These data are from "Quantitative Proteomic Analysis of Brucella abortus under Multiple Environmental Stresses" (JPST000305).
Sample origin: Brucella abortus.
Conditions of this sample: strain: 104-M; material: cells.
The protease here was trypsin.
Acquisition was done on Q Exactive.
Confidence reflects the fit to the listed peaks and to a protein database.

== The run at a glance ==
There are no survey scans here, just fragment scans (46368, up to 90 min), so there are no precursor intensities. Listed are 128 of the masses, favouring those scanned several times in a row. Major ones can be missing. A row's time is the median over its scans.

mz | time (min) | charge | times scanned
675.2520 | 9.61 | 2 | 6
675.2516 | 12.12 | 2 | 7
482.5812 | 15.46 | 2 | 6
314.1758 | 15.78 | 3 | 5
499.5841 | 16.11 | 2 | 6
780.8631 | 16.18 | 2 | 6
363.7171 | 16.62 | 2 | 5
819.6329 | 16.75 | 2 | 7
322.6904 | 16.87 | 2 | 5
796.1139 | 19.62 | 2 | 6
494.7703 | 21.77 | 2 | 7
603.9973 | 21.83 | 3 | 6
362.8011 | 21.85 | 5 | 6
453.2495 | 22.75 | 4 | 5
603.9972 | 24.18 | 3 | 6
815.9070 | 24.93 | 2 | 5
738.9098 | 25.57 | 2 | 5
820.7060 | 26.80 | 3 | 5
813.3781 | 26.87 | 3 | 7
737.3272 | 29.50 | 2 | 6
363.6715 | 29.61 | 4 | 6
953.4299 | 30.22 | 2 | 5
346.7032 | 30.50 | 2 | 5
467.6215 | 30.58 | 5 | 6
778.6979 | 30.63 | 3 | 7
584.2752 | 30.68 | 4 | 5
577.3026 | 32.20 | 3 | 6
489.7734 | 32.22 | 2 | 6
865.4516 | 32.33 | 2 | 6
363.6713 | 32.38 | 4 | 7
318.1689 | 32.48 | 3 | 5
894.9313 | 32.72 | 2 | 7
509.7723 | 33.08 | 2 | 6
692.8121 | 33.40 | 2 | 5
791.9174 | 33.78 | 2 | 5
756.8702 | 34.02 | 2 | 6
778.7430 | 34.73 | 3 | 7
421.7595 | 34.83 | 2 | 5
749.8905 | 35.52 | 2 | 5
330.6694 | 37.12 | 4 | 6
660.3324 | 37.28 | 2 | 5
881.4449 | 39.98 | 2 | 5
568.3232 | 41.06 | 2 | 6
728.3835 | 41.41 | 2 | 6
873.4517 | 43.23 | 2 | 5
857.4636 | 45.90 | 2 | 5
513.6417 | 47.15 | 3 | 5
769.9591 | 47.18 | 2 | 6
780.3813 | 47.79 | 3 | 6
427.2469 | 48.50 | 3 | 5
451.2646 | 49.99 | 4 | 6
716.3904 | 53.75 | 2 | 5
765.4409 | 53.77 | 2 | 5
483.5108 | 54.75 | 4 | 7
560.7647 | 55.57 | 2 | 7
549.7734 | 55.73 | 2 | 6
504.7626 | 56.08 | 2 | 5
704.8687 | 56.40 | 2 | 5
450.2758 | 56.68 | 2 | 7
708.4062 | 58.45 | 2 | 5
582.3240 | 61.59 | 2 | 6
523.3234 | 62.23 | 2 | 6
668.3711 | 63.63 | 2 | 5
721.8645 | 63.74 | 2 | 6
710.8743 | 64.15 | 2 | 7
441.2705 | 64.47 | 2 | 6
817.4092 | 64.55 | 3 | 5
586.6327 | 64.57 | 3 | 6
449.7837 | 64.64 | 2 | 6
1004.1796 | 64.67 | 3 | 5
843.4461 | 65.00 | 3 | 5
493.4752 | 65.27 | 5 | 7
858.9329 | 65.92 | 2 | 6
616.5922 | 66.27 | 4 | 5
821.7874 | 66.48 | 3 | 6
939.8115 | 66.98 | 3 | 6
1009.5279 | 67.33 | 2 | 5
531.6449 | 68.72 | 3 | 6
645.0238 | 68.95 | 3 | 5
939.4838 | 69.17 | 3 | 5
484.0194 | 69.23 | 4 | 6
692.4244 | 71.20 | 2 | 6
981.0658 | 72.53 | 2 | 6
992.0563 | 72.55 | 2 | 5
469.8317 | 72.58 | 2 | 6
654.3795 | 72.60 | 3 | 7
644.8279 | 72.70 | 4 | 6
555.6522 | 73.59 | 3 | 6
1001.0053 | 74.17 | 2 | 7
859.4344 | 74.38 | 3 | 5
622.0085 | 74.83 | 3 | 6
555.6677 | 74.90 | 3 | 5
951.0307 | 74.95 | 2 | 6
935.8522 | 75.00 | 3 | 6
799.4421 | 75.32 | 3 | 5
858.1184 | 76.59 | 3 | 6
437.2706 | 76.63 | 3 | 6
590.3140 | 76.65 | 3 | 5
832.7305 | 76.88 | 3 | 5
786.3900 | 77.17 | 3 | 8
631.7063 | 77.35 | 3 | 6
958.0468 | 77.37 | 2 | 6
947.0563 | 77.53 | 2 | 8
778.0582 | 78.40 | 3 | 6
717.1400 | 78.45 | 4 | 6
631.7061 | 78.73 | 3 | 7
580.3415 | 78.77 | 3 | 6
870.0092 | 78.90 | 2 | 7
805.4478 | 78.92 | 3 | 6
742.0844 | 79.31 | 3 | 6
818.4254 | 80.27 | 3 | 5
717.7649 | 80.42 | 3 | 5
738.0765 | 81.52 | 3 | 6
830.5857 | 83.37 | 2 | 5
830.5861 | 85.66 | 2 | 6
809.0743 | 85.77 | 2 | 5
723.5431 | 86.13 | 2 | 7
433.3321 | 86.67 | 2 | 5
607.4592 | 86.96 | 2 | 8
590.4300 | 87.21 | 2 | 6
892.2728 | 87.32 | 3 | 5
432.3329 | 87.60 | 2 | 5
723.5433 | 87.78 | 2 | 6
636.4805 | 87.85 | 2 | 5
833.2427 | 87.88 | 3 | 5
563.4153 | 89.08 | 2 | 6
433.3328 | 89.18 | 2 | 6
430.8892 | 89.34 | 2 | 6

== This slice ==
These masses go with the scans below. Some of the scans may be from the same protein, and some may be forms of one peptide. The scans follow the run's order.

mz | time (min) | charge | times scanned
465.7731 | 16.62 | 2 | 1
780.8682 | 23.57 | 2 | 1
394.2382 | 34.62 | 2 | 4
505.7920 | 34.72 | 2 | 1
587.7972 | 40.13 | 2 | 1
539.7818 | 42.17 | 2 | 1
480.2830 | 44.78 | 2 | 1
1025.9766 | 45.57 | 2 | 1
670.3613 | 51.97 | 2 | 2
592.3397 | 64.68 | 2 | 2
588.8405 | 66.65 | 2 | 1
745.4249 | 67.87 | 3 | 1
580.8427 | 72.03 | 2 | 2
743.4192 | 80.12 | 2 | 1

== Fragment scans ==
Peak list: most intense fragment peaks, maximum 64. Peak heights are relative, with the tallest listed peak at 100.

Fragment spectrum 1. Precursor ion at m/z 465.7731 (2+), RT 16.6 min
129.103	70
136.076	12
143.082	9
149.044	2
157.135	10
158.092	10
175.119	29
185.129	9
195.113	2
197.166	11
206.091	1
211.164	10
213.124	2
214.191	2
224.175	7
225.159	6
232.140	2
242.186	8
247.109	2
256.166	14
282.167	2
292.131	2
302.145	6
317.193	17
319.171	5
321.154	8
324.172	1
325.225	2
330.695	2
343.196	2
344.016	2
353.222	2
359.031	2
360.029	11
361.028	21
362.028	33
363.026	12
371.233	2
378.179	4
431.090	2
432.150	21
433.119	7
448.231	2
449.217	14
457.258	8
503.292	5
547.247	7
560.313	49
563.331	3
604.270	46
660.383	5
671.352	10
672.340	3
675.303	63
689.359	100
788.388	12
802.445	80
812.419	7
Peak identities:
m/z 175.119: y1 +R
m/z 232.140: y2 +G
m/z 319.171: y3 +S
m/z 503.292: y5 +AI
m/z 560.313: y6 +G
m/z 689.359: y7 +E
m/z 802.445: y8 +L
m/z 242.186: b2 +KL
m/z 371.233: b3 +E
m/z 158.092: y1-NH3
m/z 302.145: y3-NH3
m/z 671.352: y7-H2O
m/z 672.340: y7-NH3
m/z 224.175: b2-H2O
m/z 225.159: b2-NH3
m/z 353.222: b3-H2O
m/z 214.191: a2
m/z 457.258: p-NH3^2
m/z 157.135: internal-AI-CO
m/z 185.129: internal-AI
Call: KLEGAISGR
Match confidence: 0.99

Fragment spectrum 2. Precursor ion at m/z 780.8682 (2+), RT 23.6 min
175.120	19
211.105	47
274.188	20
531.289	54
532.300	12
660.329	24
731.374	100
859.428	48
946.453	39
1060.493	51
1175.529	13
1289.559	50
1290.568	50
Peak identities:
m/z 175.120: y1 +R
m/z 274.188: y2 +V
m/z 531.289: y5 +GAE
m/z 660.329: y6 +E
m/z 731.374: y7 +A
m/z 859.428: y8 +Q
m/z 946.453: y9 +S
m/z 1060.493: y10 +N
m/z 1175.529: y11 +D
m/z 1289.559: y13 +GG
m/z 1290.568: y13 iso1
Call: ASLGGDNSQAEGAEVR
Match confidence: 0.99

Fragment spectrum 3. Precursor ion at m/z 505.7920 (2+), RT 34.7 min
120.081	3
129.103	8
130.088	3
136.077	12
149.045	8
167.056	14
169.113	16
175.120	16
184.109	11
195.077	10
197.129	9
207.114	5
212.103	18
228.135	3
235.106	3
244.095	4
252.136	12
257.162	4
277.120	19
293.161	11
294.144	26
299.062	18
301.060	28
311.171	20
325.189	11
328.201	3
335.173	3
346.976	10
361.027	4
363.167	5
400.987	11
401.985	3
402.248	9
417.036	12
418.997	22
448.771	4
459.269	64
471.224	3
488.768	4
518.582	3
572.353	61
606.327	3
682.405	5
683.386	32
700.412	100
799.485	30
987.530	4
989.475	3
Peak identities:
m/z 175.120: y1 +R
m/z 402.248: y4 +GGI
m/z 459.269: y5 +G
m/z 572.353: y6 +L
m/z 700.412: y7 +Q
m/z 799.485: y8 +V
m/z 448.771: y9^2 +P
m/z 212.103: b2 +NP
m/z 311.171: b3 +V
m/z 328.201: y3-NH3
m/z 683.386: y7-NH3
m/z 195.077: b2-NH3
m/z 293.161: b3-H2O
m/z 294.144: b3-NH3
m/z 184.109: a2
m/z 197.129: internal-PV
m/z 228.135: internal-VQ
m/z 325.189: internal-PVQ
Call: NPVQLGGGIR
Match confidence: 0.99

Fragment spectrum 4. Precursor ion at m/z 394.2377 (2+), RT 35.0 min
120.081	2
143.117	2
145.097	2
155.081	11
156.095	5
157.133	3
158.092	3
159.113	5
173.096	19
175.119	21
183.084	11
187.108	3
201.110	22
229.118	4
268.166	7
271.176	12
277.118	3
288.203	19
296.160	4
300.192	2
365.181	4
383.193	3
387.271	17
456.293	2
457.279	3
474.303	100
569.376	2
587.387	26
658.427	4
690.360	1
Peak identities:
m/z 175.119: y1 +R
m/z 288.203: y2 +L
m/z 387.271: y3 +V
m/z 474.303: y4 +S
m/z 587.387: y5 +I
m/z 658.427: y6 +A
m/z 158.092: y1-NH3
m/z 271.176: y2-NH3
m/z 456.293: y4-H2O
m/z 457.279: y4-NH3
m/z 569.376: y5-H2O
m/z 296.160: b3-H2O
m/z 383.193: b4-H2O
m/z 159.113: internal-SV-CO
m/z 187.108: internal-SV
m/z 300.192: internal-ISV
Call: EAISVLR
Match confidence: 0.50
Alternative assignments: EALSVLR 0.50

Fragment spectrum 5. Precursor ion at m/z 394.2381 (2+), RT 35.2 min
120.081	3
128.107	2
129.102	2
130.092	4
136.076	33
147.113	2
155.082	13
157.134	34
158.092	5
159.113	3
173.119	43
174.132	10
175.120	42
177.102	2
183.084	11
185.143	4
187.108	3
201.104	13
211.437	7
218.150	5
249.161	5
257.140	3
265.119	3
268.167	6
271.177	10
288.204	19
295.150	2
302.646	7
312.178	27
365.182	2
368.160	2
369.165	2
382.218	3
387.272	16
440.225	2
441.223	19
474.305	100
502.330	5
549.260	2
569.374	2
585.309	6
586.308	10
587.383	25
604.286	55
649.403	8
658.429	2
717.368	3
Peak identities:
m/z 175.120: y1 +R
m/z 288.204: y2 +L
m/z 387.272: y3 +V
m/z 474.305: y4 +S
m/z 587.383: y5 +I
m/z 658.429: y6 +A
m/z 158.092: y1-NH3
m/z 271.177: y2-NH3
m/z 569.374: y5-H2O
Call: EAISVLR
Match confidence: 0.50
Alternative assignments: EALSVLR 0.50

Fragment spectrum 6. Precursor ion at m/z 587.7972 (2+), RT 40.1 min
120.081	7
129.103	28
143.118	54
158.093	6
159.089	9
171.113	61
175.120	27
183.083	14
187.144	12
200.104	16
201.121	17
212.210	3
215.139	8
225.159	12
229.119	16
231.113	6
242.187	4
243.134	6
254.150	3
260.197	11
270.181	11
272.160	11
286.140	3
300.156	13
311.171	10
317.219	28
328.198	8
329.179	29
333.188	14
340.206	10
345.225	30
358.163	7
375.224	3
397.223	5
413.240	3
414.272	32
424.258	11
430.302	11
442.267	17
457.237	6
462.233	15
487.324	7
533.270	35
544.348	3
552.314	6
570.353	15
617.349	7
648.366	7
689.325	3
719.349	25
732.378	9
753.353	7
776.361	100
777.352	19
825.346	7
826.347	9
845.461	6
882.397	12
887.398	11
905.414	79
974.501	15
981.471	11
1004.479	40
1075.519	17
Peak identities:
m/z 175.120: y1 +R
m/z 333.188: y3 +AS
m/z 462.233: y4 +E
m/z 533.270: y5 +A
m/z 719.349: y6 +W
m/z 905.414: y8 +EG
m/z 1004.479: y9 +V
m/z 1075.519: y10 +A
m/z 171.113: b2 +VA
m/z 270.181: b3 +V
m/z 158.093: y1-NH3
m/z 887.398: y8-H2O
m/z 143.118: a2
m/z 242.187: a3
m/z 229.119: internal-VE
m/z 286.140: internal-VEG
m/z 300.156: internal-AVE
Call: VAVEGWAEASR
Match confidence: 0.99
Probably mixed in: GITISTAHVEYETANR (3+), giving b3 272.160, y6 753.353, y7 882.397, y8 981.471

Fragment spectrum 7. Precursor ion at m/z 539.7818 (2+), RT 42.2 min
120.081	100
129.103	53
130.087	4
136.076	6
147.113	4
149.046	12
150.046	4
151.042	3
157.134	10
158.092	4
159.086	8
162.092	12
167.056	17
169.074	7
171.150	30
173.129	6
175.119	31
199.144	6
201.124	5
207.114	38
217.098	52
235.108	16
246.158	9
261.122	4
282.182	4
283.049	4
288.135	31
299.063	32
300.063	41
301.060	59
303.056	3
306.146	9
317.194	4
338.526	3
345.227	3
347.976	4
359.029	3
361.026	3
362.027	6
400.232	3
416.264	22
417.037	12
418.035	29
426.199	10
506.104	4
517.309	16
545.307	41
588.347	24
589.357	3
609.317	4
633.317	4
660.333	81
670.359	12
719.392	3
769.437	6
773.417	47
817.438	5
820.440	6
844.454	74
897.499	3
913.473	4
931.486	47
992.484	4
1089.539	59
Peak identities:
m/z 175.119: y1 +R
m/z 246.158: y2 +A
m/z 345.227: y3 +V
m/z 416.264: y4 +A
m/z 545.307: y5 +E
m/z 660.333: y6 +D
m/z 773.417: y7 +L
m/z 844.454: y8 +A
m/z 931.486: y9 +S
m/z 235.108: b2 +FS
m/z 306.146: b3 +A
m/z 158.092: y1-NH3
m/z 913.473: y9-H2O
m/z 217.098: b2-H2O
m/z 288.135: b3-H2O
m/z 207.114: a2
m/z 120.081: immonium F
Call: FSALDEAVAR
Match confidence: 0.99

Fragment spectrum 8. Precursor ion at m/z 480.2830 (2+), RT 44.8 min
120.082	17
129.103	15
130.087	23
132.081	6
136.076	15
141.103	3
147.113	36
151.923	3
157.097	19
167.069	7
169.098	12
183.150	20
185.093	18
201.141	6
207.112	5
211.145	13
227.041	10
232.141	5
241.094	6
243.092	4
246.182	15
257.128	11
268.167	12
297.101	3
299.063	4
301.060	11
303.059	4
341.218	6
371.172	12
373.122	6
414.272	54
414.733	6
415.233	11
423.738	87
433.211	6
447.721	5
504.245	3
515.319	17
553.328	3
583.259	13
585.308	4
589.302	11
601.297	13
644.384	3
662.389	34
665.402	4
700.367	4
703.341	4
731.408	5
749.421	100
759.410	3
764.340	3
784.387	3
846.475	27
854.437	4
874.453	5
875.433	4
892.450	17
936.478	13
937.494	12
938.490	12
Peak identities:
m/z 147.113: y1 +K
m/z 246.182: y2 +V
m/z 414.272: y4 +PA
m/z 515.319: y5 +T
m/z 662.389: y6 +F
m/z 749.421: y7 +S
m/z 846.475: y8 +P
m/z 423.738: y8^2
m/z 211.145: b2 +LP
m/z 129.103: y1-H2O
m/z 130.087: y1-NH3
m/z 644.384: y6-H2O
m/z 731.408: y7-H2O
m/z 414.733: y8-H2O^2
m/z 183.150: a2
m/z 141.103: internal-PA-CO
m/z 157.097: internal-PS-CO
m/z 169.098: internal-PA
m/z 185.093: internal-PS
m/z 268.167: internal-PAV
m/z 433.211: internal-PSFT
m/z 601.297: internal-PSFTPA
m/z 120.082: immonium F
Call: LPSFTPAVK
Match confidence: 0.99

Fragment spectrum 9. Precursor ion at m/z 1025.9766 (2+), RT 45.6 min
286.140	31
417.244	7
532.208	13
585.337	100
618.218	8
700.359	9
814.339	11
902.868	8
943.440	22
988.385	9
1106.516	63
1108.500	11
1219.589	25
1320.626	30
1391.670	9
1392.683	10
Peak identities:
m/z 417.244: y4
m/z 585.337: y6 +PA
m/z 700.359: y7 +D
m/z 943.440: y9 +NE
m/z 1106.516: y10 +Y
m/z 1219.589: y11 +I
m/z 1320.626: y12 +T
m/z 1391.670: y13 +A
m/z 286.140: b3 +LGD
m/z 532.208: b5 +MD
m/z 1108.500: b10
m/z 814.339: b8-H2O
m/z 1392.683: y13 iso1
Call: LGDMDQATIYNEDPAAQAK
Match confidence: 0.99

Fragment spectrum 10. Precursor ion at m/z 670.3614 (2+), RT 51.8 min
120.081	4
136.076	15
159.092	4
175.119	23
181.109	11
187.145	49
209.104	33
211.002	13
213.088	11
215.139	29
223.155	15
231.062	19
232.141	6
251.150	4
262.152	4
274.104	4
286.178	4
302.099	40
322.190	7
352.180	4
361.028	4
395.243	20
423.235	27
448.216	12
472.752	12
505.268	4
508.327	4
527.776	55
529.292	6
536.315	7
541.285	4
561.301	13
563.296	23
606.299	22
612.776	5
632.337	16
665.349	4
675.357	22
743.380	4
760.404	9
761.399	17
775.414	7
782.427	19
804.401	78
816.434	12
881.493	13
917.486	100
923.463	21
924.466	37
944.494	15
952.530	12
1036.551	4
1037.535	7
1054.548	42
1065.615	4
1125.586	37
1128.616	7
Peak identities:
m/z 175.119: y1 +R
m/z 262.152: y2 +S
m/z 675.357: y5 +NWL
m/z 804.401: y6 +E
m/z 917.486: y7 +I
m/z 1054.548: y8 +H
m/z 527.776: y8^2
m/z 1125.586: y9 +A
m/z 563.296: y9^2
m/z 215.139: b2 +TL
m/z 286.178: b3 +A
m/z 423.235: b4 +H
m/z 536.315: b5 +I
m/z 761.399: b7-H2O
m/z 187.145: a2
m/z 395.243: a4
m/z 508.327: a5
m/z 181.109: internal-AH-CO
m/z 209.104: internal-AH
m/z 223.155: internal-HI-CO
m/z 251.150: internal-HI
m/z 322.190: internal-LAH
m/z 159.092: immonium W
Call: TLAHIENWLSR
Match confidence: 0.99
Probably mixed in: DDALYQAISEGR (2+), giving b2 231.062, y2 232.141, b3 302.099, y4 448.216, y5 561.301, y6 632.337, y8 923.463, y9 1036.551

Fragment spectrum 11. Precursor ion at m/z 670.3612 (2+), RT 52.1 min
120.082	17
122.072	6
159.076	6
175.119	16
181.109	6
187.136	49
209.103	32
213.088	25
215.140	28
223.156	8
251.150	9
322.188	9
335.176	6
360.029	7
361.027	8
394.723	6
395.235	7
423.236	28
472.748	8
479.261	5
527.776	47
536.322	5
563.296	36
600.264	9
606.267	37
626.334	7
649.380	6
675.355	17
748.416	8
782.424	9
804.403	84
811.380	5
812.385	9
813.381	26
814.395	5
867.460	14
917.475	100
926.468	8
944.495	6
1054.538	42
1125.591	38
The same precursor as scan 10 and at about the same time. Shared peaks include that scan's b5, y1, y5, y6, y8, y8^2, y9 and y9^2.
Peak identities:
m/z 175.119: y1 +R
m/z 675.355: y5
m/z 804.403: y6 +E
m/z 1054.538: y8 +HI
m/z 527.776: y8^2
m/z 1125.591: y9 +A
m/z 563.296: y9^2
m/z 215.140: b2 +TL
m/z 423.236: b4 +AH
m/z 536.322: b5 +I
m/z 181.109: internal-AH-CO
m/z 209.103: internal-AH
m/z 223.156: internal-HI-CO
m/z 251.150: internal-HI
m/z 322.188: internal-LAH
Call: TLAHIENWLSR
Match confidence: 0.99

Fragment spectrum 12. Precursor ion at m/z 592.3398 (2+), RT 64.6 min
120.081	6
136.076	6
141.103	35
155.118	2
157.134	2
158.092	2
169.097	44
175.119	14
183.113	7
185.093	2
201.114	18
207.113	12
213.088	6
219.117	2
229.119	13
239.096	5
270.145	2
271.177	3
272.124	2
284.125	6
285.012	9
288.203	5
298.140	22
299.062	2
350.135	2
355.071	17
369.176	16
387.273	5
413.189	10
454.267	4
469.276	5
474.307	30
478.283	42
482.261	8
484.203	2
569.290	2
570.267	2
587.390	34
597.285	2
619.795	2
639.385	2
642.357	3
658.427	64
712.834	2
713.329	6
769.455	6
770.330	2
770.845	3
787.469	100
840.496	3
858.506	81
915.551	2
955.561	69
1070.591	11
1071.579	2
Peak identities:
m/z 175.119: y1 +R
m/z 288.203: y2 +L
m/z 387.273: y3 +V
m/z 474.307: y4 +S
m/z 587.390: y5 +L
m/z 658.427: y6 +A
m/z 787.469: y7 +E
m/z 858.506: y8 +A
m/z 955.561: y9 +P
m/z 478.283: y9^2
m/z 1070.591: y10 +D
m/z 229.119: b2 +ID
m/z 597.285: b6
m/z 158.092: y1-NH3
m/z 271.177: y2-NH3
m/z 769.455: y7-H2O
m/z 840.496: y8-H2O
m/z 469.276: y9-H2O^2
m/z 141.103: internal-PA-CO
m/z 169.097: internal-PA
m/z 185.093: internal-DP-CO
m/z 213.088: internal-DP
m/z 272.124: internal-AEA
m/z 284.125: internal-DPA
m/z 298.140: internal-PAE
m/z 369.176: internal-PAEA
m/z 482.261: internal-PAEAL
Call: IDPAEALSVLR
Match confidence: 0.99

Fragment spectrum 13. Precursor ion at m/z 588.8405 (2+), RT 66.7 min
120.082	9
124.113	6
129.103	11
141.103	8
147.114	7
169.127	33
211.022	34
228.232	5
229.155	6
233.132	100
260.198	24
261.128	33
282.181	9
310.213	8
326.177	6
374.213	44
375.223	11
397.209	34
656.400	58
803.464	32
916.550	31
Peak identities:
m/z 147.114: y1 +K
m/z 260.198: y2 +L
m/z 375.223: y3 +D
m/z 656.400: y6 +PAI
m/z 803.464: y7 +F
m/z 916.550: y8 +L
m/z 261.128: b2 +M[Oxidation]I
m/z 374.213: b3 +L
m/z 129.103: y1-H2O
m/z 310.213: b3-CH4SO
m/z 233.132: a2
m/z 282.181: internal-PAI
m/z 397.209: internal-PAID
m/z 120.082: immonium F
Call: M[Oxidation]ILFPAIDLK
Match confidence: 0.99

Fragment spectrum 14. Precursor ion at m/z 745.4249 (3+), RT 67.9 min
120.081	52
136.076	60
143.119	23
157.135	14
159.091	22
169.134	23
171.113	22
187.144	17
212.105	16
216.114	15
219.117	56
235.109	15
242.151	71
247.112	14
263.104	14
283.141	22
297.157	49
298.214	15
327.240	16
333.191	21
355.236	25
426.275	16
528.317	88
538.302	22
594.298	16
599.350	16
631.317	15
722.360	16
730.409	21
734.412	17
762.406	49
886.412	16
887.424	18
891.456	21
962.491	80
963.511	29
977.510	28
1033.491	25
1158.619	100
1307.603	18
Peak identities:
m/z 528.317: y5
m/z 599.350: y6 +A
m/z 762.406: y7 +Y
m/z 891.456: y8 +E
m/z 962.491: y9 +A
m/z 1158.619: y11 +PV
m/z 171.113: b2 +GI
m/z 242.151: b3 +A
m/z 355.236: b4 +L
m/z 143.119: a2
m/z 327.240: a4
m/z 212.105: internal-PN
m/z 235.109: internal-YA
m/z 283.141: internal-APN
m/z 297.157: internal-PAQ
m/z 298.214: internal-IAL
m/z 538.302: internal-PAQAGL
m/z 136.076: immonium Y
Call: GIALLAPAQAGLPVAEYAPNAVK
Match confidence: 0.90

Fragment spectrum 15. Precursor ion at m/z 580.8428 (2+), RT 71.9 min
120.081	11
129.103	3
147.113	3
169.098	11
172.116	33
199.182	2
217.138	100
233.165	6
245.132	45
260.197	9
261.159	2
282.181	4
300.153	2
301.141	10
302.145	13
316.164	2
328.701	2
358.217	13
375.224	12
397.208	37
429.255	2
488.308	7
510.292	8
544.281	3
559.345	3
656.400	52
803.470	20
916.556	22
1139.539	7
Relative to scan 13, the neutral mass is about 16.00 Da lighter. The peaks in common include scan 13's y1, y2, y3, y6, y7 and y8. Moved by the same mass: that scan's b2 to 245.132, b3 to 358.217.
Peak identities:
m/z 147.113: y1 +K
m/z 260.197: y2 +L
m/z 375.224: y3 +D
m/z 488.308: y4 +I
m/z 559.345: y5 +A
m/z 656.400: y6 +P
m/z 328.701: y6^2
m/z 803.470: y7 +F
m/z 916.556: y8 +L
m/z 245.132: b2 +MI
m/z 358.217: b3 +L
m/z 129.103: y1-H2O
m/z 217.138: a2
m/z 169.098: internal-PA
m/z 233.165: internal-LF-CO
m/z 261.159: internal-LF
m/z 282.181: internal-PAI
m/z 316.164: internal-FPA
m/z 397.208: internal-PAID
m/z 510.292: internal-PAIDL
m/z 120.081: immonium F
Call: MILFPAIDLK
Match confidence: 0.99

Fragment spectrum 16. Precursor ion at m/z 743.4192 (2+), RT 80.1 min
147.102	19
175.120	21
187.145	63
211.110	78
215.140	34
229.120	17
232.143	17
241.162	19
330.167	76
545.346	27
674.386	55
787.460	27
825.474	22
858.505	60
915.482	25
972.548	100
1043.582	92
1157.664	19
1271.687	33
Peak identities:
m/z 175.120: y1 +R
m/z 232.143: y2 +G
m/z 545.346: y5 +TLV
m/z 674.386: y6 +E
m/z 787.460: y7 +I
m/z 858.505: y8 +A
m/z 972.548: y9 +N
m/z 1043.582: y10 +A
m/z 1271.687: y12 +DL
m/z 215.140: b2 +TL
m/z 330.167: b3 +D
m/z 187.145: a2
m/z 229.120: internal-LD
Call: TLDLANAIETLVGR
Match confidence: 0.99

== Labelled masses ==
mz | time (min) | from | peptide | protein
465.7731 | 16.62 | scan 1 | KLEGAISGR | hisA
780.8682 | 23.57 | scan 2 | ASLGGDNSQAEGAEVR | rsmH
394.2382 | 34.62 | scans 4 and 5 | EAISVLR (I or L uncertain) | hisA
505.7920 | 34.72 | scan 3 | NPVQLGGGIR | hisA
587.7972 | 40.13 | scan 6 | VAVEGWAEASR | hisA
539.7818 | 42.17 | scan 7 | FSALDEAVAR | rsmH
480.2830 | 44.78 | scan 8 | LPSFTPAVK | rsmH
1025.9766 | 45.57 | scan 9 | LGDMDQATIYNEDPAAQAK | hisA
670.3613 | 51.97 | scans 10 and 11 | TLAHIENWLSR | hisA
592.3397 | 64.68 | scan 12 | IDPAEALSVLR | hisA
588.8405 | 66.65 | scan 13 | M[Oxidation]ILFPAIDLK | hisA
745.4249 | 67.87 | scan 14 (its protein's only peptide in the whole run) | GIALLAPAQAGLPVAEYAPNAVK | ruvC (rests on one peptide)
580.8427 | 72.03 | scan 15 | MILFPAIDLK | hisA
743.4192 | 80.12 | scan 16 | TLDLANAIETLVGR | rsmH

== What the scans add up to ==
- Scans 1, 3, 4, 5, 6, 9, 10, 11, 12, 13 and 15: 8 peptides of 1-(5-phosphoribosyl)-5-[(5-phosphoribosylamino)methylideneamino] imidazole-4-carboxamide isomerase (hisA, Q57AH4). These scans cover residues 1-10, 19-37, 75-95, 135-145, 215-223 and 230-240 of its 243 residues.
- Scans 2, 7, 8 and 16: 4 peptides of Ribosomal RNA small subunit methyltransferase H (rsmH, Q57C70). These scans cover residues 2-17, 90-99, 191-204 and 285-293 of its 346 residues.